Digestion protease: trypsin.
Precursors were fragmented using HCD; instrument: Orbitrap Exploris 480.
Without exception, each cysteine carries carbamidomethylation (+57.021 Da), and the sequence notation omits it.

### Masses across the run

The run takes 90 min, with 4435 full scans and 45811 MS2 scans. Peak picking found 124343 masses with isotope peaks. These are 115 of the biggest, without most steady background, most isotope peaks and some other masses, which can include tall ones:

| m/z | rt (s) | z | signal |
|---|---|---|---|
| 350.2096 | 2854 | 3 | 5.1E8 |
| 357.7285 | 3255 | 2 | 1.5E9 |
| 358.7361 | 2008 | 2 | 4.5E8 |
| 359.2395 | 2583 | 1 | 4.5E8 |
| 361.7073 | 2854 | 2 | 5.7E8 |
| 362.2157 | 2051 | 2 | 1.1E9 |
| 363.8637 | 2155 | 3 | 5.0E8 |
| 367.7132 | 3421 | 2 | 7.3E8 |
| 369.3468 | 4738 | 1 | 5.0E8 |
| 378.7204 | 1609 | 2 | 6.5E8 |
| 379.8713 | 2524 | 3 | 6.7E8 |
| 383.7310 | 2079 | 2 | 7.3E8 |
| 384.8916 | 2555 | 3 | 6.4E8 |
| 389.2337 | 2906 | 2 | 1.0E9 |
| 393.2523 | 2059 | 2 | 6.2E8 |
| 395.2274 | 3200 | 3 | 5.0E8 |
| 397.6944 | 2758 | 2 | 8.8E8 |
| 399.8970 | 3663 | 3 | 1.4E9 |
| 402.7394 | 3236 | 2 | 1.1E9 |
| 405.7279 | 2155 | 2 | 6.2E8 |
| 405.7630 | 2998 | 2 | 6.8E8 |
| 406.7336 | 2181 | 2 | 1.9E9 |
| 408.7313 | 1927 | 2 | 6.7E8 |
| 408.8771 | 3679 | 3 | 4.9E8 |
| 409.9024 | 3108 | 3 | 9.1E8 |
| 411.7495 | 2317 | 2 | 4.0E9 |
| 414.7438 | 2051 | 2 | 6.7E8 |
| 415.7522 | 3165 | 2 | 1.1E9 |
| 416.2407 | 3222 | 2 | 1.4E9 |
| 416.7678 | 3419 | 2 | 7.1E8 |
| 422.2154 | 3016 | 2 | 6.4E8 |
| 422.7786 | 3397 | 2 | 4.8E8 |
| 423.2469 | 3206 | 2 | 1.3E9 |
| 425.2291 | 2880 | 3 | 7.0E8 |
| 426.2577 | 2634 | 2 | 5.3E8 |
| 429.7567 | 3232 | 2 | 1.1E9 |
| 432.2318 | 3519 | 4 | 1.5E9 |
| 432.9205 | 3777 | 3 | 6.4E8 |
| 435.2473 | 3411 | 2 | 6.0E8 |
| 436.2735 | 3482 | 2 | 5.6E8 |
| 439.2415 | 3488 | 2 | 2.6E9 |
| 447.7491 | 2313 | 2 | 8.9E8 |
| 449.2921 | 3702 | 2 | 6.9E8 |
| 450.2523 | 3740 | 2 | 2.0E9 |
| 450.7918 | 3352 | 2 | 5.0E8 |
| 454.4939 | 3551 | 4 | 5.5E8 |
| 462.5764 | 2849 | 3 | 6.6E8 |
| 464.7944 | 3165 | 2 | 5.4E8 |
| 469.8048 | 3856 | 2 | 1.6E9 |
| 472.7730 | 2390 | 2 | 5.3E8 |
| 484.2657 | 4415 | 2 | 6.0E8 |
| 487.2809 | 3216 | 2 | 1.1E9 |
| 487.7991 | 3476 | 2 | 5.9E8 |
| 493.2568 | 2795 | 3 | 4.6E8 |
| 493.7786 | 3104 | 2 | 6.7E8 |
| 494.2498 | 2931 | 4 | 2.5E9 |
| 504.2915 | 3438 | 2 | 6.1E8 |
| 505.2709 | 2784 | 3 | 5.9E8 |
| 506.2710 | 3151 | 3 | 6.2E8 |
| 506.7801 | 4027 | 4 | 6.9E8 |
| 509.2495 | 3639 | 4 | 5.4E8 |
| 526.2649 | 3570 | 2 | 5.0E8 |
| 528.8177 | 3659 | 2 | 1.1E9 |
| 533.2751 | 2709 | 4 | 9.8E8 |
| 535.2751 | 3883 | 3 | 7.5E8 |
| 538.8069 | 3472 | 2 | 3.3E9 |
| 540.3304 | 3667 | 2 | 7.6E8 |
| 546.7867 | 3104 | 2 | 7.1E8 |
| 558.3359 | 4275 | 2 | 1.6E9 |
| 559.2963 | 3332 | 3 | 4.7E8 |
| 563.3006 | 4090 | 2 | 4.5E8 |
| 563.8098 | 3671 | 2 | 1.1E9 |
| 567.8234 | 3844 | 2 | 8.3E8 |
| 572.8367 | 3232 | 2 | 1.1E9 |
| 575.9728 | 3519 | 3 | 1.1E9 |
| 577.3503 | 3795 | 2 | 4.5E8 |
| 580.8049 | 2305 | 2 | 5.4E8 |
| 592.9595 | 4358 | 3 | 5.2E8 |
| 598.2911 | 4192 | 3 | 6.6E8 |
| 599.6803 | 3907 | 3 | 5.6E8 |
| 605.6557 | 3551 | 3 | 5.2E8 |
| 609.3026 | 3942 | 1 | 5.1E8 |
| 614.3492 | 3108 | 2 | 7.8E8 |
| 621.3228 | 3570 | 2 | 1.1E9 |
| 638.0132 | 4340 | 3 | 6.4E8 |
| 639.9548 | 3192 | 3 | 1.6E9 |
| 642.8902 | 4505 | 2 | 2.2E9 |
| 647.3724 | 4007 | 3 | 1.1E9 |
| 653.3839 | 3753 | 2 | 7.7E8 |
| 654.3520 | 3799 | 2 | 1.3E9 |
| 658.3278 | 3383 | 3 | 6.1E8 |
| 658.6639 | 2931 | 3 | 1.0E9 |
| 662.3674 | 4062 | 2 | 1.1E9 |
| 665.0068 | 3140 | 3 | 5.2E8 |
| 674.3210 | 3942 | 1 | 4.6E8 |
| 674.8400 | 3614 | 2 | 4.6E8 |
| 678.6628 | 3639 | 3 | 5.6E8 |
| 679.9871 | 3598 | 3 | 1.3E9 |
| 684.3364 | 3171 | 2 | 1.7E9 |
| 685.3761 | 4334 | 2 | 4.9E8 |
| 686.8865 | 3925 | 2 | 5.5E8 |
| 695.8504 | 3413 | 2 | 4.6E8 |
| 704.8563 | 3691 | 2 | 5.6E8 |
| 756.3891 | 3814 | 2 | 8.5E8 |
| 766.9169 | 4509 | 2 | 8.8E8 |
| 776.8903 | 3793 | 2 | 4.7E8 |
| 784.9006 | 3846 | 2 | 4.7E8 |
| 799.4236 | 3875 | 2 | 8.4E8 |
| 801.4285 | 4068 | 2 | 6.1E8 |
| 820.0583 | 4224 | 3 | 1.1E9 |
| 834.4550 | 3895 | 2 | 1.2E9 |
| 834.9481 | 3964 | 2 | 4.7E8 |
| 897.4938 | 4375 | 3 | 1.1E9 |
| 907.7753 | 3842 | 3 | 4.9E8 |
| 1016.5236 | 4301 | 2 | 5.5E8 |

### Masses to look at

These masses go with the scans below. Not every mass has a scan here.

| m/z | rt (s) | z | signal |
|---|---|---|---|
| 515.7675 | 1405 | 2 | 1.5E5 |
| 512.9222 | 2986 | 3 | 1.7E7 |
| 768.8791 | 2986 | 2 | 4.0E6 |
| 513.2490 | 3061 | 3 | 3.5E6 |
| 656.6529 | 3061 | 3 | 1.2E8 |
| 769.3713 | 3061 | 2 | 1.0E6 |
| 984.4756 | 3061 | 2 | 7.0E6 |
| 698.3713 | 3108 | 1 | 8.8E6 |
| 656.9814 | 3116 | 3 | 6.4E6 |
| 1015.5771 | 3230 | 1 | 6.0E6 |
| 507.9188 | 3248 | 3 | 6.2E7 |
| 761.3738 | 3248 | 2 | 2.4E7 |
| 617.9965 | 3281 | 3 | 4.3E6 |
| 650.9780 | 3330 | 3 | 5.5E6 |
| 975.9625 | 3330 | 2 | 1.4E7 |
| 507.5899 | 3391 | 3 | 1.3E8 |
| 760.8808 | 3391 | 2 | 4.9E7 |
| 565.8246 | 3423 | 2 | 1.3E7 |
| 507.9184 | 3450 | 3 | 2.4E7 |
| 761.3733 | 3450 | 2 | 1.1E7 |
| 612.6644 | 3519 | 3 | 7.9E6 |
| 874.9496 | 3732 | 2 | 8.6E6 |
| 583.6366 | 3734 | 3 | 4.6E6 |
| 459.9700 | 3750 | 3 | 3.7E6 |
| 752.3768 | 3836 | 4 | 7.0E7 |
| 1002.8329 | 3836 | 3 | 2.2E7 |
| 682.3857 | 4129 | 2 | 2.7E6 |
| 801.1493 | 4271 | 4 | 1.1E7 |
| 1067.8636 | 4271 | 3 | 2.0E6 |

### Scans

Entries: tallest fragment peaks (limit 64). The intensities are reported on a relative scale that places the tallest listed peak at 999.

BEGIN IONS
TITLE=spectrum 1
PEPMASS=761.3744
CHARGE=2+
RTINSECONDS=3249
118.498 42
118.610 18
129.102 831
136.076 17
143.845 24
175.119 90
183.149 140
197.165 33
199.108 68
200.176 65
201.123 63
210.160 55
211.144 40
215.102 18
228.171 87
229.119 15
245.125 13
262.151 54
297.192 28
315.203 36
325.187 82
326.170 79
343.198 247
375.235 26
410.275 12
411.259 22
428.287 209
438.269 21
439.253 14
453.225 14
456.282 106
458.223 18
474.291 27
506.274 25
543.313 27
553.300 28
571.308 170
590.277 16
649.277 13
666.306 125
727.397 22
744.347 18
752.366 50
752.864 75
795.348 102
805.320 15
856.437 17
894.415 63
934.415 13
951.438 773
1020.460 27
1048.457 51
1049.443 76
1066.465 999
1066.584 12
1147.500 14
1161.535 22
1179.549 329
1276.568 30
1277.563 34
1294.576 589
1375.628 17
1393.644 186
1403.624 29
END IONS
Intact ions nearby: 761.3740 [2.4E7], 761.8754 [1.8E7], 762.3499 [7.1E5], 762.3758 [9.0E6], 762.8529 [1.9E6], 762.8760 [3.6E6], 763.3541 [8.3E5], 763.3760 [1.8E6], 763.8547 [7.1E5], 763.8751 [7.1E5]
Matched peaks:
mz,ion
175.119,y1 +R
262.151,y2 +S
375.235,y3 +I
506.274,y4 +M
666.306,y5 +C
795.348,y6 +E
894.415,y7 +V
951.438,y8 +G
1066.465,y9 +N(deam)
1179.549,y10 +I
590.277,y10 2+
1294.576,y11 +D
1393.644,y12 +V
228.171,b2 +KV
343.198,b3 +D
456.282,b4 +I
571.308,b5 +N(deam)
727.397,b7 +GV
856.437,b8 +E
245.125,y2-NH3
649.277,y5-NH3
934.415,y8-NH3
1048.457,y9-H2O
1049.443,y9-NH3
1161.535,y10-H2O
1276.568,y11-H2O
1375.628,y12-H2O
210.160,b2-H2O
211.144,b2-NH3
325.187,b3-H2O
326.170,b3-NH3
438.269,b4-H2O
439.253,b4-NH3
553.300,b5-H2O
200.176,a2
315.203,a3
428.287,a4
543.313,a5
752.366,precursor-H2O 2+
752.864,precursor-NH3 2+
201.123,internal IS
215.102,internal VD
229.119,internal DI
1277.563,y11-H2O iso1
Match: KVDIN(deam)GVECMISR
Certainty: near certain, 99%

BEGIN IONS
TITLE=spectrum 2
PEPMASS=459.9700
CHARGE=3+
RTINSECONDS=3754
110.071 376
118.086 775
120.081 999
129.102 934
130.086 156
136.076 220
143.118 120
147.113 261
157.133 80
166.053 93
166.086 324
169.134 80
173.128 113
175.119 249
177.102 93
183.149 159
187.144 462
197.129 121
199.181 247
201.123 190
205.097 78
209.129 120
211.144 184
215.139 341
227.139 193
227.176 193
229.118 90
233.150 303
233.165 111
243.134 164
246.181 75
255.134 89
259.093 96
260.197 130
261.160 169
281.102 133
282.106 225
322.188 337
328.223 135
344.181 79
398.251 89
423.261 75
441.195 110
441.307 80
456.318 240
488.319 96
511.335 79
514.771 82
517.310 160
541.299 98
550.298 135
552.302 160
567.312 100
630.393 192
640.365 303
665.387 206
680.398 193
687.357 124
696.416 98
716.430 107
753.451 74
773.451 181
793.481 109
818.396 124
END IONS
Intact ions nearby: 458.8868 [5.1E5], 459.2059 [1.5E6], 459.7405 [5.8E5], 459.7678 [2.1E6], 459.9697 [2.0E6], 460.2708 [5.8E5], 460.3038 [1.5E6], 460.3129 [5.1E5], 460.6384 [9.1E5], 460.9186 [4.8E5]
Matched peaks:
mz,ion
147.113,y1 +K
246.181,y2 +V
456.318,y4 +PL
398.251,b3 +IRQ
511.335,b4 +L
696.416,b6 +QG
129.102,y1-H2O
130.086,y1-NH3
Match: IRQLQGLIPLVK
Certainty: very likely, 90%

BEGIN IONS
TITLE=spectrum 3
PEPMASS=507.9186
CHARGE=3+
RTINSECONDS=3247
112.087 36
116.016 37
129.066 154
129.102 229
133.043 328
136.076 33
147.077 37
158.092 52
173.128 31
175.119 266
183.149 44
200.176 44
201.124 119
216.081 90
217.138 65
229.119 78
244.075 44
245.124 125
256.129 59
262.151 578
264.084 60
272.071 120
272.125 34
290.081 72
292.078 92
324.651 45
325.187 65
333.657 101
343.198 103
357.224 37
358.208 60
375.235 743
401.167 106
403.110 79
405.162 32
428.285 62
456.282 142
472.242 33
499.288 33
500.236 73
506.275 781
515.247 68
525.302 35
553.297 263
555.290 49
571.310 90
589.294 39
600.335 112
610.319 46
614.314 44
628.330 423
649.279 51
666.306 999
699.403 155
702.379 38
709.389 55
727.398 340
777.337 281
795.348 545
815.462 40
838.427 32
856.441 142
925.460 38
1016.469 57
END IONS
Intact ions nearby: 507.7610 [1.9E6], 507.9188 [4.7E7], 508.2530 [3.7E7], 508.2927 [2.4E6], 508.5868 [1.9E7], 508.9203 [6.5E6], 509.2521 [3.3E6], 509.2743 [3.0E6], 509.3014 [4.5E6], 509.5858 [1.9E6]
The same neutral mass as scan 1, in a different charge state and at about the same time. The peaks in common include scan 1's b7, b8, y1, y2, y3, y4, y5 and y6.
Matched peaks:
mz,ion
175.119,y1 +R
262.151,y2 +S
375.235,y3 +I
506.275,y4 +M
666.306,y5 +C
333.657,y5 2+
795.348,y6 +E
343.198,b3 +KVD
456.282,b4 +I
571.310,b5 +N(deam)
628.330,b6 +G
727.398,b7 +V
856.441,b8 +E
1016.469,b9 +C
158.092,y1-NH3
245.124,y2-NH3
357.224,y3-H2O
358.208,y3-NH3
649.279,y5-NH3
324.651,y5-H2O 2+
777.337,y6-H2O
325.187,b3-H2O
553.297,b5-H2O
610.319,b6-H2O
709.389,b7-H2O
838.427,b8-H2O
200.176,a2
428.285,a4
600.335,a6
699.403,a7
173.128,internal IS-CO
201.124,internal IS
229.119,internal DI
264.084,internal CM-CO
272.071,internal EC-H2O
272.125,internal N(deam)GV
290.081,internal EC
292.078,internal CM
401.167,internal DIN(deam)G
405.162,internal CMI
112.087,immonium R-NH3
133.043,immonium C(cam)
Match: KVDIN(deam)GVECMISR
Certainty: near certain, 99%

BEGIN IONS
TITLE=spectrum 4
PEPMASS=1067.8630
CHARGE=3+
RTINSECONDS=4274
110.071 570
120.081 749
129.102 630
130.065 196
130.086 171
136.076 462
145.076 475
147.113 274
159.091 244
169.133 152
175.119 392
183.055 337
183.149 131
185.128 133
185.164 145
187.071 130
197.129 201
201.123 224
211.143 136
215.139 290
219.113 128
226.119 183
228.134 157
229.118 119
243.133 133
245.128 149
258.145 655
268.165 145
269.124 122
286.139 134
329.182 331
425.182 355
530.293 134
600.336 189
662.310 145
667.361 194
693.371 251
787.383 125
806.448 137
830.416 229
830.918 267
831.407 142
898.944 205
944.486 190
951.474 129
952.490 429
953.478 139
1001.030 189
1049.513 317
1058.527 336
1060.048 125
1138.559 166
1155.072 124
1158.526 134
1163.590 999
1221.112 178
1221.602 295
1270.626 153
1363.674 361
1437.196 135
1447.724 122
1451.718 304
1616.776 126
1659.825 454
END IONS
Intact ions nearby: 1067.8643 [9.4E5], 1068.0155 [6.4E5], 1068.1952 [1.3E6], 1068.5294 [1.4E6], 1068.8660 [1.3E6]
Matched peaks:
mz,ion
175.119,y1 +R
693.371,y6
806.448,y7 +I
1447.724,y12
1659.825,y14 +PD
830.416,y14 2+
898.944,y15 2+ +H
1058.527,y18 2+ +GYV
1163.590,y20 2+ +PL
1221.112,y21 2+ +D
1270.626,y22 2+ +V
1363.674,y24 2+ +GE
1437.196,y25 2+ +F
258.145,b3 +SGI
329.182,b4 +A
662.310,b7 +FGE
1049.513,y18-H2O 2+
1155.072,y20-NH3 2+
183.149,internal PL-CO
185.128,internal IA
187.071,internal GE
197.129,internal IT-H2O
201.123,internal EV-CO
211.143,internal PL
215.139,internal IT
219.113,internal AF
229.118,internal EV
268.165,internal PLG
286.139,internal GEV
667.361,internal PLGYVH
110.071,immonium H
120.081,immonium F
136.076,immonium Y
830.918,y14 2+ iso1
Match: SGIAFGEVDPLGYVHPDQFTQHITFGNVR
Certainty: very likely, 90%

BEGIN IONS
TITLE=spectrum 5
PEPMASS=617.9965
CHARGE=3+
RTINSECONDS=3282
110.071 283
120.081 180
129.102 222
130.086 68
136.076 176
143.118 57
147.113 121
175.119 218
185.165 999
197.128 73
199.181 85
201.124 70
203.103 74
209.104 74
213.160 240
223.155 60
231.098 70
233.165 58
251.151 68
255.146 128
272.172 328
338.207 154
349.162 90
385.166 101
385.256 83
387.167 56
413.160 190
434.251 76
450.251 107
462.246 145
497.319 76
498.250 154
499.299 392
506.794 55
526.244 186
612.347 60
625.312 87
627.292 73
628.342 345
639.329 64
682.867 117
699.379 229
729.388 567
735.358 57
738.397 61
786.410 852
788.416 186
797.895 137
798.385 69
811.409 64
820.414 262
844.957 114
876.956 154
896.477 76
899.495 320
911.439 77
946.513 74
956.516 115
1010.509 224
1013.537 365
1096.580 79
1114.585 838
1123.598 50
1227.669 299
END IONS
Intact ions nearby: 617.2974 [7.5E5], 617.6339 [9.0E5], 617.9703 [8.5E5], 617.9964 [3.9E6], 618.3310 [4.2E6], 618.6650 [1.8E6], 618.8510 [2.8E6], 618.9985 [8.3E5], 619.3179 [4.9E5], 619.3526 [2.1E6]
Matched peaks:
mz,ion
175.119,y1 +R
272.172,y2 +P
385.256,y3 +I
499.299,y4 +N
628.342,y5 +E
729.388,y6 +T
899.495,y8 +GL
450.251,y8 2+
956.516,y9 +G
1013.537,y10 +G
1114.585,y11 +T
1227.669,y12 +I
682.867,y13 2+ +H
820.414,y16 2+ +GM(ox)A
876.956,y17 2+ +L
213.160,b2 +VL
625.312,b6
738.397,b7 +I
1010.509,b11
1123.598,b12 +L
255.146,y2-NH3
1096.580,y11-H2O
788.416,y16-CH4SO 2+
811.409,y16-H2O 2+
844.957,y17-CH4SO 2+
946.513,b11-CH4SO
185.165,a2
203.103,internal TE-CO
209.104,internal AH
223.155,internal HI-CO
231.098,internal TE
251.151,internal HI
413.160,internal GM(ox)AH
110.071,immonium H
Match: VLGM(ox)AHITGGGLTENIPR
Certainty: near certain, 99%

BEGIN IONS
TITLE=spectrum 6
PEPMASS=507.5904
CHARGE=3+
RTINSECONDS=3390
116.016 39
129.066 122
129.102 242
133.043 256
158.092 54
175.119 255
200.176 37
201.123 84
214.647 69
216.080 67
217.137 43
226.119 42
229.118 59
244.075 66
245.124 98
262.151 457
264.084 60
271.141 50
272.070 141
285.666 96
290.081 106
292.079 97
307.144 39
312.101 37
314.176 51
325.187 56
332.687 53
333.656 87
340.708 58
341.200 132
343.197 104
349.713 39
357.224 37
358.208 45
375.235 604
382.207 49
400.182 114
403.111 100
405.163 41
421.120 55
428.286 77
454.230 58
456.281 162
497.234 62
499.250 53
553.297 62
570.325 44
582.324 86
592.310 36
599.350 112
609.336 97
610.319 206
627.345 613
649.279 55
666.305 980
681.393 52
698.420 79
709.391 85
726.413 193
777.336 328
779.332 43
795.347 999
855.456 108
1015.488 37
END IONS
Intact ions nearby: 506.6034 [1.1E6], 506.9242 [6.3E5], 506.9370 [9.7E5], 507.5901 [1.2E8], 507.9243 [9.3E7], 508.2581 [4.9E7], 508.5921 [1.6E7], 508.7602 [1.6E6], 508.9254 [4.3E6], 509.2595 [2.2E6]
Compared with scan 3, the neutral mass is about 0.98 Da lighter. Recurring here: that scan's b3, b4, y1, y2, y3, y5, y5 2+ and y6. Moved by the same mass: scan 3's b5 to 570.325, b6 to 627.345, b7 to 726.413, b8 to 855.456, b9 to 1015.488.
Matched peaks:
mz,ion
175.119,y1 +R
262.151,y2 +S
375.235,y3 +I
666.305,y5 +CM
333.656,y5 2+
795.347,y6 +E
343.197,b3 +KVD
456.281,b4 +I
570.325,b5 +N
285.666,b5 2+
627.345,b6 +G
314.176,b6 2+
726.413,b7 +V
855.456,b8 +E
1015.488,b9 +C
158.092,y1-NH3
245.124,y2-NH3
357.224,y3-H2O
358.208,y3-NH3
649.279,y5-NH3
777.336,y6-H2O
325.187,b3-H2O
553.297,b5-NH3
609.336,b6-H2O
610.319,b6-NH3
709.391,b7-NH3
200.176,a2
428.286,a4
599.350,a6
698.420,a7
201.123,internal IS
229.118,internal DI
264.084,internal CM-CO
271.141,internal NGV
272.070,internal EC-H2O
290.081,internal EC
292.079,internal CM
400.182,internal DING
403.111,internal ECM-H2O
405.163,internal CMI
421.120,internal ECM
133.043,immonium C(cam)
Match: KVDINGVECMISR
Certainty: near certain, 99%

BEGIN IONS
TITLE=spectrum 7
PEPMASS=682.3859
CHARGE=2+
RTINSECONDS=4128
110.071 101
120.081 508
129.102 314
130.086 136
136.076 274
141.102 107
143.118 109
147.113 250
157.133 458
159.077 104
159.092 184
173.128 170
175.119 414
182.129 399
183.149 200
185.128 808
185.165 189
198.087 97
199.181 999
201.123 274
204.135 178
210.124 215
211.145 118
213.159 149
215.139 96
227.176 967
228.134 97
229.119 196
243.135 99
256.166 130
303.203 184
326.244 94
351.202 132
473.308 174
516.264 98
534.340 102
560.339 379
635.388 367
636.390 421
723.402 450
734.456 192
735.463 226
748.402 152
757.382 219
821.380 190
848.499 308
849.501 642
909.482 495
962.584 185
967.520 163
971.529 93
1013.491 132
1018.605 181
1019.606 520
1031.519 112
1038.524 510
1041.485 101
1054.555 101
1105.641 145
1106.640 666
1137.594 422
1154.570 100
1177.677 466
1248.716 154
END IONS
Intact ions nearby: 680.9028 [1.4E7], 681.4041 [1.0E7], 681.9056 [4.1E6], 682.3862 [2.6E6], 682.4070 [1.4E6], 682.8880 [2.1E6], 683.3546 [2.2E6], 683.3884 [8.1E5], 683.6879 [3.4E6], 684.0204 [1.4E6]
Matched peaks:
mz,ion
147.113,y1 +K
303.203,y3 +GV
473.308,y5 +GI
560.339,y6 +S
723.402,y7 +Y
909.482,y8 +W
1038.524,y9 +E
1137.594,y10 +V
227.176,b2 +LL
326.244,b3 +V
129.102,y1-H2O
130.086,y1-NH3
199.181,a2
228.134,internal GIG
136.076,immonium Y
159.092,immonium W
Match: LLVEWYSGIGVK
Certainty: near certain, 99%
Likely also present: LAASGLNVTFLVR, charge 2, m/z 680.90; its peaks: y1 175.119, b2 185.128, b3 256.166, y4 534.340, y5 635.388, y6 734.456, y7 848.499, y9 1018.605, y10 1105.641

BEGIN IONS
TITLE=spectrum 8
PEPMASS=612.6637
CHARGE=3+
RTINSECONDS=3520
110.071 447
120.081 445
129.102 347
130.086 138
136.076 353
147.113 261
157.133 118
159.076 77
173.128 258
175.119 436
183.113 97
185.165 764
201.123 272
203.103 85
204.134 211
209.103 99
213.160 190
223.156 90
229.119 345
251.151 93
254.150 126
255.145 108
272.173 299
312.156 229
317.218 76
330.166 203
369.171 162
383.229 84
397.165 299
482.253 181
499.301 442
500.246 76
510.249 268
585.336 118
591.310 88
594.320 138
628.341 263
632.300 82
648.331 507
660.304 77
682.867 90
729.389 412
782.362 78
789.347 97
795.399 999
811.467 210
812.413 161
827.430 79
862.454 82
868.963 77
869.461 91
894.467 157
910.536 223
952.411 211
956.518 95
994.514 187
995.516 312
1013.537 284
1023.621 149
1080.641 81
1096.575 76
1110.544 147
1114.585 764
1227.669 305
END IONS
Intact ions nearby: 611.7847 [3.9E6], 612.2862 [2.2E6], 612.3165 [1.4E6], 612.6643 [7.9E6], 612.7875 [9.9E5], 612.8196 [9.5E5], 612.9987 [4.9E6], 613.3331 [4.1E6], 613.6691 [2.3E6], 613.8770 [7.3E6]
Against scan 5, the neutral mass is about 16.00 Da lighter. Shared peaks include scan 5's y4, y5, y6, y9, y10, y11, y12 and y13 2+. Shifted by that mass, divided by the ion's charge: that scan's b11 to 994.514, y16 2+ to 812.413, y17 2+ to 868.963.
Matched peaks:
mz,ion
175.119,y1 +R
272.173,y2 +P
499.301,y4 +NI
628.341,y5 +E
729.389,y6 +T
956.518,y9 +GGL
1013.537,y10 +G
1114.585,y11 +T
1227.669,y12 +I
682.867,y13 2+ +H
812.413,y16 2+ +GMA
868.963,y17 2+ +L
213.160,b2 +VL
994.514,b11
255.145,y2-NH3
1096.575,y11-H2O
591.310,b6-H2O
862.454,b9-H2O
185.165,a2
159.076,internal TG
209.103,internal AH
223.156,internal HI-CO
251.151,internal HI
397.165,internal GMAH
110.071,immonium H
869.461,y17 2+ iso1
Match: VLGMAHITGGGLTENIPR
Certainty: near certain, 99%

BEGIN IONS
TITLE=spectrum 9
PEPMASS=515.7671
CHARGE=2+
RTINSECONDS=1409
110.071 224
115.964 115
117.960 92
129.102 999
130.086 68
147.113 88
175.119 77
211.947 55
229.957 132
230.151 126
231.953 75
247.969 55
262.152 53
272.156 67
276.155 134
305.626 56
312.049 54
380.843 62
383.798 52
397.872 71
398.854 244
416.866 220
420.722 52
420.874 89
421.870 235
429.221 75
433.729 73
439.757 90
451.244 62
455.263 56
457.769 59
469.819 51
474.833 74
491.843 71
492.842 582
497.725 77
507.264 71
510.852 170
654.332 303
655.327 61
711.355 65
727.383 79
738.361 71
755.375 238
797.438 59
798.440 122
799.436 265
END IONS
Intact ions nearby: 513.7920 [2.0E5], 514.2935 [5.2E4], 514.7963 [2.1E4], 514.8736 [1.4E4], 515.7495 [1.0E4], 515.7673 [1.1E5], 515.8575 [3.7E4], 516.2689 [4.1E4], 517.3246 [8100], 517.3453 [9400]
Matched peaks: none
Match: unidentified

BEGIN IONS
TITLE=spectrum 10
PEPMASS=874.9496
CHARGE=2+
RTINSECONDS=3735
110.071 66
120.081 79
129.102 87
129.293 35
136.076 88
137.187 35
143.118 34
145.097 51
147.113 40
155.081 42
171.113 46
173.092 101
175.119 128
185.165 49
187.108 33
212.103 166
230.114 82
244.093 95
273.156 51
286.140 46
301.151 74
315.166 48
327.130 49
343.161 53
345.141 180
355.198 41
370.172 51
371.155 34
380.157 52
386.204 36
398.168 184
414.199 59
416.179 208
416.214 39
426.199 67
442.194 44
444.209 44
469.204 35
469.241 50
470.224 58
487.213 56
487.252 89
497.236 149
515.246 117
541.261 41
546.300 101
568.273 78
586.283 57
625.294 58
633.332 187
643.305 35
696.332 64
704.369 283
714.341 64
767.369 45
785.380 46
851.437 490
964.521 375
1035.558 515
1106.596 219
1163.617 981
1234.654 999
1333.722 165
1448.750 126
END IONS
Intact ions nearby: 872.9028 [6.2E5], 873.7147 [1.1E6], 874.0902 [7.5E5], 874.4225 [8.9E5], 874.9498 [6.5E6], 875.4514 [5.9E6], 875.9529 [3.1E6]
Matched peaks:
mz,ion
175.119,y1 +R
546.300,y5
633.332,y6 +S
704.369,y7 +A
851.437,y8 +F
964.521,y9 +L
1035.558,y10 +A
1106.596,y11 +A
1163.617,y12 +G
1234.654,y13 +A
1333.722,y14 +V
1448.750,y15 +D
173.092,b2 +AT
230.114,b3 +G
301.151,b4 +A
416.179,b5 +D
515.246,b6 +V
586.283,b7 +A
643.305,b8 +G
714.341,b9 +A
785.380,b10 +A
155.081,b2-H2O
212.103,b3-H2O
398.168,b5-H2O
497.236,b6-H2O
568.273,b7-H2O
625.294,b8-H2O
696.332,b9-H2O
767.369,b10-H2O
145.097,a2
273.156,a4
487.252,a6
143.118,internal VA-CO
171.113,internal VA
244.093,internal GAD
286.140,internal ADV
315.166,internal SNL
343.161,internal GADV
345.141,internal TGAD
120.081,immonium F
Match: ATGADVAGAALFASGSNLR
Certainty: near certain, 99%

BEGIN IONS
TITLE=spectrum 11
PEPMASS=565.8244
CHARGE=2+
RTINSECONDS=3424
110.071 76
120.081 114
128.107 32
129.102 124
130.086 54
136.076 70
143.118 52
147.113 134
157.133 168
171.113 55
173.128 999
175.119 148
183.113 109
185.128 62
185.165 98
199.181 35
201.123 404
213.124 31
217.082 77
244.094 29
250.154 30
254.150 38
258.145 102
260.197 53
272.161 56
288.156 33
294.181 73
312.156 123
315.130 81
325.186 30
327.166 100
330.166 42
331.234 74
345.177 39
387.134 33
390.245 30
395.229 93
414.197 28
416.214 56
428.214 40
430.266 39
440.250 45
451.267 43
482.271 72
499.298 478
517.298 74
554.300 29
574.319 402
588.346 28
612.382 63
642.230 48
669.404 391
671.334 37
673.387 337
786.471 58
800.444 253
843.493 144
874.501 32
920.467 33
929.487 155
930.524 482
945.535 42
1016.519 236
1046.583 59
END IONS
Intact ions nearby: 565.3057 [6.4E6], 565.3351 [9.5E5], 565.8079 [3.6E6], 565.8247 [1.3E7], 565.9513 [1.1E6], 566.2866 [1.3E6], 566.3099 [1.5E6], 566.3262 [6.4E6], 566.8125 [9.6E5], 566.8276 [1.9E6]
Matched peaks:
mz,ion
147.113,y1 +K
260.197,y2 +L
331.234,y3 +A
517.298,y5 +GE
574.319,y6 +G
673.387,y7 +V
786.471,y8 +L
843.493,y9 +G
930.524,y10 +S
201.123,b2 +SL
288.156,b3 +S
345.177,b4 +G
129.102,y1-H2O
130.086,y1-NH3
183.113,b2-H2O
327.166,b4-H2O
440.250,b5-H2O
173.128,a2
143.118,internal GL-CO
157.133,internal AL-CO
171.113,internal GL
185.128,internal AL
244.094,internal GGE
258.145,internal LSG
315.130,internal GGEA
Match: SLSGLVGGEALK
Certainty: near certain, 99%

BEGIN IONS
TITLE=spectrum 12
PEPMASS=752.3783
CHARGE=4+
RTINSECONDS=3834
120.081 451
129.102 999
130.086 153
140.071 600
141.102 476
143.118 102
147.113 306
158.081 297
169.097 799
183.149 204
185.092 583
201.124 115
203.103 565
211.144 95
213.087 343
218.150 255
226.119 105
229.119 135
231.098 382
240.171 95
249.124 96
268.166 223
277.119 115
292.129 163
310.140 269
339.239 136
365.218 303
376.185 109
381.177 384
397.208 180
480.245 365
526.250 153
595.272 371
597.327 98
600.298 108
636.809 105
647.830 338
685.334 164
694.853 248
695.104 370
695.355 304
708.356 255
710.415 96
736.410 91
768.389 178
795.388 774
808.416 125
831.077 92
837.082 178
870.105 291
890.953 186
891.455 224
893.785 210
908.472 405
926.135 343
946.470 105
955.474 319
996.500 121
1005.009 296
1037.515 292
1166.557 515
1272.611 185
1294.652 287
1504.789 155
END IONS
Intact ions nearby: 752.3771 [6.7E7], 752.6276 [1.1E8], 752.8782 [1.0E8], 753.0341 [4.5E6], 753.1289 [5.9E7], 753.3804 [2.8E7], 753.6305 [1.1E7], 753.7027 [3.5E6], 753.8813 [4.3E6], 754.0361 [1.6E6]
Matched peaks:
mz,ion
147.113,y1 +K
218.150,y2 +A
365.218,y3 +F
480.245,y4 +D
595.272,y5 +D
708.356,y6 +I
795.388,y7 +S
908.472,y8 +I
1037.515,y9 +E
1166.557,y10 +E
1294.652,y11 +K
647.830,y11 2+
1504.789,y13 +PI
890.953,y15 2+ +FE
955.474,y16 2+ +E
1005.009,y17 2+ +V
837.082,y21 3+
870.105,y22 3+ +V
893.785,y23 3+ +A
926.135,y24 3+ +P
694.853,y24 4+
231.098,b2 +ET
129.102,y1-H2O
130.086,y1-NH3
201.124,y2-NH3
808.416,y14-H2O 2+
946.470,y16-H2O 2+
996.500,y17-NH3 2+
213.087,b2-H2O
310.140,b3-H2O
381.177,b4-H2O
203.103,a2
141.102,internal PA-CO
169.097,internal PA
183.149,internal PI-CO
211.144,internal PI
229.119,internal VE
249.124,internal EF-CO
268.166,internal PAV
277.119,internal EF
339.239,internal PIK
376.185,internal VEF
397.208,internal PAVE
526.250,internal PAVEE
597.327,internal PIKEE
120.081,immonium F
695.104,y24 4+ iso1
695.355,y24 4+ iso2
891.455,y15 2+ iso1
Match: ETPAVEENKVEFEPIKEEISIDDFAK
Certainty: near certain, 99%

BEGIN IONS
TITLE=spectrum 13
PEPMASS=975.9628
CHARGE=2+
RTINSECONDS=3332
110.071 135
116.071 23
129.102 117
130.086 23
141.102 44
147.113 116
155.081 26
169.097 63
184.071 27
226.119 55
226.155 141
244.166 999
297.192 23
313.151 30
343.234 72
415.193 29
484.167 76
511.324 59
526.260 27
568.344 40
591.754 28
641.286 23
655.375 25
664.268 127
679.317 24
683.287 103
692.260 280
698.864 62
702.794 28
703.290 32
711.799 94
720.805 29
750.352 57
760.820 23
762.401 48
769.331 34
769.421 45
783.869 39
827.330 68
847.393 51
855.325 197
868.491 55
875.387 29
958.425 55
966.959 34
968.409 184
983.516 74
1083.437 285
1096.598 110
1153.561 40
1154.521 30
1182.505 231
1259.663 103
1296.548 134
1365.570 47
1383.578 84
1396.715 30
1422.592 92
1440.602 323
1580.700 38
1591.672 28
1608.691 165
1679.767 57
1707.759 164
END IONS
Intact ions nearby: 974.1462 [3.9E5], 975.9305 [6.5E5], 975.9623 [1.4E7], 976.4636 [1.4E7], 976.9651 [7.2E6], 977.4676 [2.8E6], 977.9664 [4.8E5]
Matched peaks:
mz,ion
147.113,y1 +K
244.166,y2 +P
343.234,y3 +V
511.324,y5 +PA
568.344,y6 +G
655.375,y7 +S
769.421,y8 +N
868.491,y9 +V
983.516,y10 +D
1096.598,y11 +L
1259.663,y12 +Y
1396.715,y13 +H
698.864,y13 2+
484.167,b5
692.260,b7 +AH
855.325,b8 +Y
968.409,b9 +L
1083.437,b10 +D
1182.505,b11 +V
591.754,b11 2+
1296.548,b12 +N
1383.578,b13 +S
1440.602,b14 +G
720.805,b14 2+
769.331,b15 2+ +P
1608.691,b16 +A
1707.759,b17 +V
129.102,y1-H2O
130.086,y1-NH3
226.155,y2-H2O
1365.570,b13-H2O
683.287,b13-H2O 2+
1422.592,b14-H2O
711.799,b14-H2O 2+
760.820,b15-NH3 2+
1591.672,b16-NH3
664.268,a7
827.330,a8
1580.700,a16
1679.767,a17
966.959,precursor-H2O 2+
141.102,internal PA-CO
155.081,internal GP
169.097,internal PA
226.119,internal GPA
313.151,internal SGPA
110.071,immonium H
Match: (pyro)-QEEGGAHYLDVNSGPAVPK
Certainty: near certain, 99%

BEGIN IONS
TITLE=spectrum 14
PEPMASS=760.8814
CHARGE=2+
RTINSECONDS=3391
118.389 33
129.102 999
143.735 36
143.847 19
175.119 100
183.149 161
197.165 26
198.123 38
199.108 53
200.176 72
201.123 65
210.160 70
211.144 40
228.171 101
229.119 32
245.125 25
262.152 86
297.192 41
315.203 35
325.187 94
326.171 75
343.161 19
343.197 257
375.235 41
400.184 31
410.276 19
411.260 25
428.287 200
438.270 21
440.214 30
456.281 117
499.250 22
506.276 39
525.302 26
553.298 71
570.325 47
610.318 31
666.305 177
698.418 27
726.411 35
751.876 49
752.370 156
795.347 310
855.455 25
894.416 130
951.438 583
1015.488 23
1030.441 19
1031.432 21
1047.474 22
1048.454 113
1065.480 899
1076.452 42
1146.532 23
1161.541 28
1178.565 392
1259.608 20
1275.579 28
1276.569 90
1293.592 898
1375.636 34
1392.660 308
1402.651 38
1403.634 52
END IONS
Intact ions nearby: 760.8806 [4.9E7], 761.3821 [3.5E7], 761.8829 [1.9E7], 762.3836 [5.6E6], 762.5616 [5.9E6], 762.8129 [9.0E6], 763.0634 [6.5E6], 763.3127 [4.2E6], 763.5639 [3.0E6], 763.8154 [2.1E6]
Same neutral mass as scan 6, in a different charge state and at about the same time. The peaks in common include that scan's b7, b8, b9, y1, y2, y3, y5 and y6.
Matched peaks:
mz,ion
175.119,y1 +R
262.152,y2 +S
375.235,y3 +I
506.276,y4 +M
666.305,y5 +C
795.347,y6 +E
894.416,y7 +V
951.438,y8 +G
1065.480,y9 +N
1178.565,y10 +I
1293.592,y11 +D
1392.660,y12 +V
228.171,b2 +KV
343.197,b3 +D
456.281,b4 +I
570.325,b5 +N
726.411,b7 +GV
855.455,b8 +E
1015.488,b9 +C
1146.532,b10 +M
1259.608,b11 +I
245.125,y2-NH3
1047.474,y9-H2O
1048.454,y9-NH3
1161.541,y10-NH3
1275.579,y11-H2O
1276.569,y11-NH3
1375.636,y12-NH3
210.160,b2-H2O
211.144,b2-NH3
325.187,b3-H2O
326.171,b3-NH3
438.270,b4-H2O
553.298,b5-NH3
610.318,b6-NH3
200.176,a2
315.203,a3
428.287,a4
698.418,a7
751.876,precursor-H2O 2+
752.370,precursor-NH3 2+
201.123,internal IS
229.119,internal DI
343.161,internal DIN
400.184,internal DING
Match: KVDINGVECMISR
Certainty: near certain, 99%

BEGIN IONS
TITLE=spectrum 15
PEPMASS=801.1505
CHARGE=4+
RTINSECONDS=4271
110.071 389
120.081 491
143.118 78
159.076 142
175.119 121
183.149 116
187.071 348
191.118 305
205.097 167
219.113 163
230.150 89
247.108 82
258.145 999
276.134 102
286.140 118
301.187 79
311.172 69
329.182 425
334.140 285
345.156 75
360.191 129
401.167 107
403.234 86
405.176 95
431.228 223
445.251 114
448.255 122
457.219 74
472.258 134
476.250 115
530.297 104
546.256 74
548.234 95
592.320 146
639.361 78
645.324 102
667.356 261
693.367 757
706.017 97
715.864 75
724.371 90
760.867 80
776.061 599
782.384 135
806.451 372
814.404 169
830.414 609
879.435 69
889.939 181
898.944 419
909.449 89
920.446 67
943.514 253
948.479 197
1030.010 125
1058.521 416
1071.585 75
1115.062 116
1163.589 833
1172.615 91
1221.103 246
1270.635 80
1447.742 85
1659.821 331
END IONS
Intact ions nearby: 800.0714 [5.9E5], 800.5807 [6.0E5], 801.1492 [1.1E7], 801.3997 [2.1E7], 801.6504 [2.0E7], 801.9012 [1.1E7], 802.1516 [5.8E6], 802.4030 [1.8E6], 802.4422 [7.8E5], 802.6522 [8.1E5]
The same neutral mass as scan 4, at another charge and at about the same time. Recurring here: that scan's y12, y14, y14 2+, y15 2+, y18 2+, y20 2+, y21 2+ and y22 2+.
Matched peaks:
mz,ion
175.119,y1 +R
445.251,y4 +GNV
592.320,y5 +F
693.367,y6 +T
806.451,y7 +I
943.514,y8 +H
472.258,y8 2+
1172.615,y10 +TQ
1447.742,y12 +QF
724.371,y12 2+
1659.821,y14 +PD
830.414,y14 2+
898.944,y15 2+ +H
948.479,y16 2+ +V
1030.010,y17 2+ +Y
1058.521,y18 2+ +G
706.017,y18 3+
1115.062,y19 2+ +L
1163.589,y20 2+ +P
776.061,y20 3+
1221.103,y21 2+ +D
814.404,y21 3+
1270.635,y22 2+ +V
909.449,y24 3+ +GE
258.145,b3 +SGI
329.182,b4 +A
476.250,b5 +F
715.864,y12-NH3 2+
889.939,y15-H2O 2+
311.172,b4-H2O
230.150,a3
301.187,a4
448.255,a5
159.076,internal GE-CO
187.071,internal GE
191.118,internal AF-CO
205.097,internal FG
219.113,internal AF
276.134,internal QF
286.140,internal GEV
334.140,internal FGE
401.167,internal GEVD
405.176,internal AFGE
431.228,internal PLGY
457.219,internal GYVH
530.297,internal PLGYV
667.356,internal PLGYVH
110.071,immonium H
120.081,immonium F
Match: SGIAFGEVDPLGYVHPDQFTQHITFGNVR
Certainty: near certain, 99%

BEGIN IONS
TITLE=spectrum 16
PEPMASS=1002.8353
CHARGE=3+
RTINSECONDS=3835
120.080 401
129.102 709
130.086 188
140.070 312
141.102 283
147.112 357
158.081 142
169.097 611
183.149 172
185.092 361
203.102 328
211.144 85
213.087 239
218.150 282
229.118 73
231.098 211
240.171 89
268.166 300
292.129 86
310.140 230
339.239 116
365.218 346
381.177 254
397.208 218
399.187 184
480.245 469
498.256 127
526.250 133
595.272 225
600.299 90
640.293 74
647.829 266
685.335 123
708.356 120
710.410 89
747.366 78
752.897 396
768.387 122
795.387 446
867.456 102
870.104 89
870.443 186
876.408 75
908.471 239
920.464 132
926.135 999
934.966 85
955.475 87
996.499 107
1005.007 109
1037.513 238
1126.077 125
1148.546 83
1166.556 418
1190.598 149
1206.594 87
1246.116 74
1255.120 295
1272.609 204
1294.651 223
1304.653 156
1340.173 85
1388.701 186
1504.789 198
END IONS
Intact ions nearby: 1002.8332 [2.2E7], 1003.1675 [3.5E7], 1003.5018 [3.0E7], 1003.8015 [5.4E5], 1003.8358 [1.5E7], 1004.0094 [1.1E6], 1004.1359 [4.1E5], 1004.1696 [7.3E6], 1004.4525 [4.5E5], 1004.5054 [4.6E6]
Same neutral mass as scan 12, at another charge and at about the same time. Recurring here: scan 12's y9, y10, y11, y11 2+, y13, y16 2+, y17 2+ and y24 3+.
Matched peaks:
mz,ion
147.112,y1 +K
218.150,y2 +A
365.218,y3 +F
480.245,y4 +D
595.272,y5 +D
708.356,y6 +I
795.387,y7 +S
908.471,y8 +I
1037.513,y9 +E
1166.556,y10 +E
1294.651,y11 +K
647.829,y11 2+
1504.789,y13 +PI
752.897,y13 2+
955.475,y16 2+ +EFE
1005.007,y17 2+ +V
1126.077,y19 2+ +NK
1190.598,y20 2+ +E
1255.120,y21 2+ +E
1304.653,y22 2+ +V
1340.173,y23 2+ +A
1388.701,y24 2+ +P
926.135,y24 3+
231.098,b2 +ET
399.187,b4 +PA
498.256,b5 +V
129.102,y1-H2O
130.086,y1-NH3
1148.546,y10-H2O
996.499,y17-NH3 2+
1246.116,y21-H2O 2+
213.087,b2-H2O
310.140,b3-H2O
381.177,b4-H2O
203.102,a2
141.102,internal PA-CO
169.097,internal PA
183.149,internal PI-CO
211.144,internal PI
229.118,internal VE
268.166,internal PAV
339.239,internal PIK
397.208,internal PAVE
526.250,internal PAVEE
640.293,internal PAVEEN
710.410,internal PIKEEI
120.080,immonium F
Match: ETPAVEENKVEFEPIKEEISIDDFAK
Certainty: near certain, 99%

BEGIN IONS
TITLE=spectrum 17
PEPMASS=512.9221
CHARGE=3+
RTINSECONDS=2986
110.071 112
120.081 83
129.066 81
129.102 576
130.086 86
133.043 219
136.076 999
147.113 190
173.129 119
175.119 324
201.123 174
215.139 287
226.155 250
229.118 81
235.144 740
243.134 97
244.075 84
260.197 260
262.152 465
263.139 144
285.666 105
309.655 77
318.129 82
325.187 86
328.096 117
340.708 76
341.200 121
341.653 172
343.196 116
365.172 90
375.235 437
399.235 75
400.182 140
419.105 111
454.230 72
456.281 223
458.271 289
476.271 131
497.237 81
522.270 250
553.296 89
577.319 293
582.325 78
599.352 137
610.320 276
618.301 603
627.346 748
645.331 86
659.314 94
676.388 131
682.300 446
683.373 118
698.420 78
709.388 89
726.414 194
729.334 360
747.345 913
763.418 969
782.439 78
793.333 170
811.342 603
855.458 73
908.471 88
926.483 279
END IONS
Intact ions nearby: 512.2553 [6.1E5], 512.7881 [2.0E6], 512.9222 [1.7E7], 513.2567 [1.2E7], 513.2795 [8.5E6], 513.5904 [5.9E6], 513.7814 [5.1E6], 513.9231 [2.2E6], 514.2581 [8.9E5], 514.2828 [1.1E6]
Against scan 6, the neutral mass is about 16.00 Da heavier. Shared peaks include that scan's b4, b5 2+, b6, b7, b8, y1, y2 and y3. Moved by the same mass, divided by the ion's charge: scan 6's y5 to 682.300, y5 2+ to 341.653, y6 to 811.342.
Matched peaks:
mz,ion
175.119,y1 +R
262.152,y2 +S
375.235,y3 +I
522.270,y4 +M(ox)
682.300,y5 +C
341.653,y5 2+
811.342,y6 +E
343.196,b3 +KVD
456.281,b4 +I
285.666,b5 2+ +N
627.346,b6 +G
726.414,b7 +V
855.458,b8 +E
458.271,y4-CH4SO
618.301,y5-CH4SO
309.655,y5-CH4SO 2+
747.345,y6-CH4SO
793.333,y6-H2O
325.187,b3-H2O
553.296,b5-NH3
610.320,b6-NH3
709.388,b7-NH3
599.352,a6
698.420,a7
400.182,internal DING
133.043,immonium C(cam)
Match: KVDINGVECM(ox)ISR
Certainty: near certain, 99%
Likely also present: VYSVTTDLK, charge 2, m/z 513.28; its peaks: y1 147.113, y2 260.197, b2 263.139, y4 476.271, y5 577.319, y6 676.388, y7 763.418, y8 926.483

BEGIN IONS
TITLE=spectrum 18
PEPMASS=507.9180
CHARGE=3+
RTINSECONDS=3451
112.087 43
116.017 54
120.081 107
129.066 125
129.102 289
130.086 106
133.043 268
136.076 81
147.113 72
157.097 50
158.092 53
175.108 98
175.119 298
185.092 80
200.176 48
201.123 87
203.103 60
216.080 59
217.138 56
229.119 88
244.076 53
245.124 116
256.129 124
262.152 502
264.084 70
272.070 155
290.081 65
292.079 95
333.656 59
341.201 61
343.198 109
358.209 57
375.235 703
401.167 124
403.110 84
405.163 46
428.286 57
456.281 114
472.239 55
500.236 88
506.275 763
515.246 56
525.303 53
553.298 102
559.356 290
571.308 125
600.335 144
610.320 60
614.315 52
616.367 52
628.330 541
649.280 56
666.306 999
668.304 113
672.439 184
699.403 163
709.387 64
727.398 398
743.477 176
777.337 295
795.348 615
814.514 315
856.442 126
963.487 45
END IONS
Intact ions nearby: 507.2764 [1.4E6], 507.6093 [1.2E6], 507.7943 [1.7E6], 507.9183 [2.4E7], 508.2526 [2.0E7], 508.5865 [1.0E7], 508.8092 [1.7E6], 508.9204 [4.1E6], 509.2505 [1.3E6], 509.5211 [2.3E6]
The same precursor as scan 3, but 3 min later. Shared peaks include that scan's b8, y1, y2, y3, y4, y5, y5 2+ and y6.
Matched peaks:
mz,ion
175.119,y1 +R
262.152,y2 +S
375.235,y3 +I
506.275,y4 +M
666.306,y5 +C
333.656,y5 2+
795.348,y6 +E
343.198,b3 +KVD
456.281,b4 +I
571.308,b5 +N(deam)
628.330,b6 +G
727.398,b7 +V
856.442,b8 +E
158.092,y1-NH3
245.124,y2-NH3
358.209,y3-NH3
649.280,y5-NH3
777.337,y6-H2O
553.298,b5-H2O
610.320,b6-H2O
709.387,b7-H2O
200.176,a2
428.286,a4
600.335,a6
699.403,a7
129.102,internal GV-CO
157.097,internal GV
201.123,internal IS
229.119,internal DI
264.084,internal CM-CO
272.070,internal EC-H2O
290.081,internal EC
292.079,internal CM
401.167,internal DIN(deam)G
405.163,internal CMI
112.087,immonium R-NH3
133.043,immonium C(cam)
Match: KVDIN(deam)GVECMISR
Certainty: near certain, 99%

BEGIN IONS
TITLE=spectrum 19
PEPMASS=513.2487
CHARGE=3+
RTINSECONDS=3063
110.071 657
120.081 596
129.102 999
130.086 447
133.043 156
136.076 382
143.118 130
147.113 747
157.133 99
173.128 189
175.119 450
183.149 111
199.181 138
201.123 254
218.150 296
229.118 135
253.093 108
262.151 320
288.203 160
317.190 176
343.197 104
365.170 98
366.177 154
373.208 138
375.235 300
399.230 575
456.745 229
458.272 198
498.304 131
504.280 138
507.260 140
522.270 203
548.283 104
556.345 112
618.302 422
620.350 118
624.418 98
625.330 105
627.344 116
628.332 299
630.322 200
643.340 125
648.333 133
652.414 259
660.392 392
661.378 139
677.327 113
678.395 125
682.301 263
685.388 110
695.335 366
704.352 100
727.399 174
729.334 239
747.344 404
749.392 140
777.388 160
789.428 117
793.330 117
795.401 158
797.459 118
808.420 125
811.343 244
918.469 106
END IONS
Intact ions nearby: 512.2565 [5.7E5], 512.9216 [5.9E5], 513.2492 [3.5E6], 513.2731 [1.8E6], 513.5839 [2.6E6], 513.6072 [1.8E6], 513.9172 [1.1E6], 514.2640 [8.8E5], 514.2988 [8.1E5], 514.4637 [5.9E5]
Against scan 17, this peptide measures about 0.98 Da heavier. The peaks in common include scan 17's b3, y1, y2, y3, y4, y5 and y6. Moved by the same mass: that scan's b6 to 628.332, b7 to 727.399.
Matched peaks:
mz,ion
175.119,y1 +R
262.151,y2 +S
375.235,y3 +I
522.270,y4 +M(ox)
682.301,y5 +C
811.343,y6 +E
343.197,b3 +KVD
628.332,b6 +IN(deam)G
727.399,b7 +V
458.272,y4-CH4SO
618.302,y5-CH4SO
747.344,y6-CH4SO
793.330,y6-H2O
133.043,immonium C(cam)
Match: KVDIN(deam)GVECM(ox)ISR
Certainty: very likely, 95%

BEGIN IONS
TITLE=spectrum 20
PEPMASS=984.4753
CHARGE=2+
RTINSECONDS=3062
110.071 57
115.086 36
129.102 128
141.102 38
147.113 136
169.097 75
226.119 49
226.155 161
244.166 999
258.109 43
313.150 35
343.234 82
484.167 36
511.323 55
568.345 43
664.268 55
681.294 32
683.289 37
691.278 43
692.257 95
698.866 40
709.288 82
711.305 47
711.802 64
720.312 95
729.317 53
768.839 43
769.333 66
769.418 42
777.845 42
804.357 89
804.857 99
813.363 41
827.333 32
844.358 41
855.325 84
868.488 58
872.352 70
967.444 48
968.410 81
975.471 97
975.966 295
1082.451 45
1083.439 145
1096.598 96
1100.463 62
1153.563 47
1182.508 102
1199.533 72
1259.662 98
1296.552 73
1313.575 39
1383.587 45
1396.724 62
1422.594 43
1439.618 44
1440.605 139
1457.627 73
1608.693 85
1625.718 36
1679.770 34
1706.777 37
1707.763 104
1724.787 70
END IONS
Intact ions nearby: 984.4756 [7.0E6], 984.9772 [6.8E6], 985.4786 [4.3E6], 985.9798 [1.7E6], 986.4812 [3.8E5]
Compared with scan 13, this peptide measures about 17.02 Da heavier. Shared peaks include scan 13's y5, y6, y8, y9, y11, y12, y13 and y13 2+. Shifted by that mass: that scan's b7 to 709.288, b8 to 872.352, b10 to 1100.463, b11 to 1199.533, b12 to 1313.575.
Matched peaks:
mz,ion
147.113,y1 +K
244.166,y2 +P
343.234,y3 +V
511.323,y5 +PA
568.345,y6 +G
769.418,y8 +NS
868.488,y9 +V
1096.598,y11 +LD
1259.662,y12 +Y
1396.724,y13 +H
698.866,y13 2+
258.109,b2 +QE
709.288,b7
872.352,b8 +Y
1100.463,b10 +LD
1199.533,b11 +V
1313.575,b12 +N
1457.627,b14 +SG
729.317,b14 2+
777.845,b15 2+ +P
1625.718,b16 +A
813.363,b16 2+
1724.787,b17 +V
129.102,y1-H2O
226.155,y2-H2O
484.167,b5-NH3
691.278,b7-H2O
692.257,b7-NH3
855.325,b8-NH3
968.410,b9-NH3
1082.451,b10-H2O
1083.439,b10-NH3
1182.508,b11-NH3
1296.552,b12-NH3
1383.587,b13-NH3
1439.618,b14-H2O
1440.605,b14-NH3
720.312,b14-H2O 2+
768.839,b15-H2O 2+
769.333,b15-NH3 2+
1608.693,b16-NH3
804.357,b16-H2O 2+
1706.777,b17-H2O
1707.763,b17-NH3
681.294,a7
844.358,a8
975.471,precursor-H2O 2+
975.966,precursor-NH3 2+
141.102,internal PA-CO
169.097,internal PA
226.119,internal GPA
313.150,internal SGPA
110.071,immonium H
804.857,b16-H2O 2+ iso1
Match: QEEGGAHYLDVNSGPAVPK
Certainty: near certain, 99%

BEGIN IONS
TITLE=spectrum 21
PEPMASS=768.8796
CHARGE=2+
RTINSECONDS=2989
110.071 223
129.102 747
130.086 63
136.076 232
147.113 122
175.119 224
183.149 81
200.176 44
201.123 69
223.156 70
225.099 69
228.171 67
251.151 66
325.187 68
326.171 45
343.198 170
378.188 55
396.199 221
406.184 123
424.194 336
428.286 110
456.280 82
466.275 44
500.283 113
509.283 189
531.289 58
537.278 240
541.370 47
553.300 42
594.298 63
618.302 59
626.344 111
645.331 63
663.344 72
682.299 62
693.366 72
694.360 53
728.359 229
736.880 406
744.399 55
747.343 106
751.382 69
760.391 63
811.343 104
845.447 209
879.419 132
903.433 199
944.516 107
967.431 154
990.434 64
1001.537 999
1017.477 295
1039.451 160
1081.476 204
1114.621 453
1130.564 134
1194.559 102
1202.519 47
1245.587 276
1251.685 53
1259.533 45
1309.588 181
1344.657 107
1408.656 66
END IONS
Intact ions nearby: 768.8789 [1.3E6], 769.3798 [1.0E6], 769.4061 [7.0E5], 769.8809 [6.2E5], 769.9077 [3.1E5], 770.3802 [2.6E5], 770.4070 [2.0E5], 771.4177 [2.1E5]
The same neutral mass as scan 17, at another charge and at about the same time. The peaks in common include that scan's b3, b4, y1, y5 and y6.
Matched peaks:
mz,ion
175.119,y1 +R
682.299,y5
811.343,y6 +E
967.431,y8 +GV
1081.476,y9 +N
1194.559,y10 +I
1309.588,y11 +D
1408.656,y12 +V
228.171,b2 +KV
343.198,b3 +D
456.280,b4 +I
618.302,y5-CH4SO
747.343,y6-CH4SO
903.433,y8-CH4SO
1017.477,y9-CH4SO
1130.564,y10-CH4SO
1245.587,y11-CH4SO
1344.657,y12-CH4SO
325.187,b3-H2O
326.171,b3-NH3
553.300,b5-NH3
200.176,a2
428.286,a4
736.880,precursor-CH4SO 2+
Match: KVDINGVECM(ox)ISR
Certainty: near certain, 99%

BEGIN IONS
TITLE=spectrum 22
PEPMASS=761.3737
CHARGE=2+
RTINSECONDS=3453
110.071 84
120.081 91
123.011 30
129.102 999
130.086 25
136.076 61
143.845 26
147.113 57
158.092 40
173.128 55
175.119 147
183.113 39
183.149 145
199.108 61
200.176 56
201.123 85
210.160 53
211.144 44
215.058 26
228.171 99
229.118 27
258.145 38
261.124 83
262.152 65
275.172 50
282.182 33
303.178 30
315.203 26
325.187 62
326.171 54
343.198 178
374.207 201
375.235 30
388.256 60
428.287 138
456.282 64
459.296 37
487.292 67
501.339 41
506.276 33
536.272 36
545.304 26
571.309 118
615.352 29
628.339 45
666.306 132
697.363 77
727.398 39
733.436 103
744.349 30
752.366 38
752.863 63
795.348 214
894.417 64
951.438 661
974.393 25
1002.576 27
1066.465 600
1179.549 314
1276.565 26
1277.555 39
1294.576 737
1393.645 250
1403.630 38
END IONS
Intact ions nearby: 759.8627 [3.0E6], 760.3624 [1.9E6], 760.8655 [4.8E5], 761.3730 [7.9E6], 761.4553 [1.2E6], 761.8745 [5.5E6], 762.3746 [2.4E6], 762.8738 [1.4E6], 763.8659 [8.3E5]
Same neutral mass as scan 18, in a different charge state and at about the same time. Recurring here: that scan's b5, b7, y1, y2, y3, y4, y5 and y6.
Matched peaks:
mz,ion
175.119,y1 +R
262.152,y2 +S
375.235,y3 +I
506.276,y4 +M
666.306,y5 +C
795.348,y6 +E
894.417,y7 +V
951.438,y8 +G
1066.465,y9 +N(deam)
1179.549,y10 +I
1294.576,y11 +D
1393.645,y12 +V
228.171,b2 +KV
343.198,b3 +D
456.282,b4 +I
571.309,b5 +N(deam)
727.398,b7 +GV
158.092,y1-NH3
1276.565,y11-H2O
1277.555,y11-NH3
210.160,b2-H2O
211.144,b2-NH3
325.187,b3-H2O
326.171,b3-NH3
200.176,a2
315.203,a3
428.287,a4
752.366,precursor-H2O 2+
752.863,precursor-NH3 2+
173.128,internal IS-CO
183.113,internal IS-H2O
201.123,internal IS
229.118,internal DI
Match: KVDIN(deam)GVECMISR
Certainty: near certain, 99%

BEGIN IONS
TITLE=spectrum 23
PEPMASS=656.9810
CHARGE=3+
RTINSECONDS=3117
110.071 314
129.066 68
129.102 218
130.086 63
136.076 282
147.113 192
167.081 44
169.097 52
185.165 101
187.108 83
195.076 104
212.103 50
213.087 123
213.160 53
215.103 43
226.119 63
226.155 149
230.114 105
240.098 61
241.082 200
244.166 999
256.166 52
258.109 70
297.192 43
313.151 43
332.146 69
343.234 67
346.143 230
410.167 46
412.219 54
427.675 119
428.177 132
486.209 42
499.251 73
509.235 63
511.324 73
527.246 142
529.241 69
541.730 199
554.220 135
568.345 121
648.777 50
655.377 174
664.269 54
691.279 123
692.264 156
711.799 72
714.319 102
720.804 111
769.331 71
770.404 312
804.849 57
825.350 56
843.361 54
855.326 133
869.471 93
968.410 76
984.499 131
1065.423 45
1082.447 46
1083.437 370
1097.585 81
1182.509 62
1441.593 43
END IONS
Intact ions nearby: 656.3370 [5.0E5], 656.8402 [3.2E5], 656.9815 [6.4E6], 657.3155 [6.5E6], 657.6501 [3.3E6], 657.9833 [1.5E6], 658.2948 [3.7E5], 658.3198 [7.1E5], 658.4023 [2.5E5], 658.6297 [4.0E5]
Relative to scan 20, the neutral mass is about 0.99 Da heavier. Shared peaks include that scan's b2, y1, y2, y3, y5 and y6. Shifted by that mass: scan 20's y8 to 770.404, y9 to 869.471, y11 to 1097.585.
Matched peaks:
mz,ion
147.113,y1 +K
244.166,y2 +P
343.234,y3 +V
511.324,y5 +PA
256.166,y5 2+
568.345,y6 +G
655.377,y7 +S
770.404,y8 +N(deam)
869.471,y9 +V
984.499,y10 +D
1097.585,y11 +L
258.109,b2 +QE
129.102,y1-H2O
130.086,y1-NH3
226.155,y2-H2O
240.098,b2-H2O
241.082,b2-NH3
554.220,b6-H2O
691.279,b7-H2O
692.264,b7-NH3
346.143,b7-H2O 2+
855.326,b8-NH3
427.675,b8-H2O 2+
968.410,b9-NH3
1082.447,b10-H2O
1083.437,b10-NH3
541.730,b10-H2O 2+
1182.509,b11-NH3
648.777,b12-H2O 2+
1441.593,b14-NH3
720.804,b14-H2O 2+
769.331,b15-H2O 2+
804.849,b16-H2O 2+
230.114,a2
129.066,internal GA
169.097,internal PA
187.108,internal DV-CO
215.103,internal DV
226.119,internal GPA
313.151,internal SGPA
529.241,internal HYLD
110.071,immonium H
136.076,immonium Y
Match: QEEGGAHYLDVN(deam)SGPAVPK
Certainty: near certain, 99%

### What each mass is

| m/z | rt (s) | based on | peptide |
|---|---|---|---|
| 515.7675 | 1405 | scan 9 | no label |
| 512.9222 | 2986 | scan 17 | KVDINGVECM(ox)ISR |
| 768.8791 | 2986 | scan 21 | KVDINGVECM(ox)ISR |
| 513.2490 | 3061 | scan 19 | KVDIN(deam)GVECM(ox)ISR |
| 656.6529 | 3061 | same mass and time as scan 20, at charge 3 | QEEGGAHYLDVNSGPAVPK |
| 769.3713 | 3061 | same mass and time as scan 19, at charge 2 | KVDIN(deam)GVECM(ox)ISR |
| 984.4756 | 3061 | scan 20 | QEEGGAHYLDVNSGPAVPK |
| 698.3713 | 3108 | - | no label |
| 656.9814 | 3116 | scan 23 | QEEGGAHYLDVN(deam)SGPAVPK |
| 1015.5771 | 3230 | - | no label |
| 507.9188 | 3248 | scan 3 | KVDIN(deam)GVECMISR |
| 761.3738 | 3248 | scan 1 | KVDIN(deam)GVECMISR |
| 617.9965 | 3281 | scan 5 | VLGM(ox)AHITGGGLTENIPR |
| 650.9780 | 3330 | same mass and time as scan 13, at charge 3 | (pyro)-QEEGGAHYLDVNSGPAVPK |
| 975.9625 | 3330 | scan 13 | (pyro)-QEEGGAHYLDVNSGPAVPK |
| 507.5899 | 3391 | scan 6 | KVDINGVECMISR |
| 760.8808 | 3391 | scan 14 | KVDINGVECMISR |
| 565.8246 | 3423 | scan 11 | SLSGLVGGEALK |
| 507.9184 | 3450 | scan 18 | KVDIN(deam)GVECMISR |
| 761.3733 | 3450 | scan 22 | KVDIN(deam)GVECMISR |
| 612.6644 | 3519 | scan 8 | VLGMAHITGGGLTENIPR |
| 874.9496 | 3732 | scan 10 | ATGADVAGAALFASGSNLR |
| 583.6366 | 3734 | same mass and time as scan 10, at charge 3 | ATGADVAGAALFASGSNLR |
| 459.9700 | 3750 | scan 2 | IRQLQGLIPLVK |
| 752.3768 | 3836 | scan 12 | ETPAVEENKVEFEPIKEEISIDDFAK |
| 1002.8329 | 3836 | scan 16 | ETPAVEENKVEFEPIKEEISIDDFAK |
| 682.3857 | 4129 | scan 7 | LLVEWYSGIGVK |
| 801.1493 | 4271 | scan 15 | SGIAFGEVDPLGYVHPDQFTQHITFGNVR |
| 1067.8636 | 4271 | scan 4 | SGIAFGEVDPLGYVHPDQFTQHITFGNVR |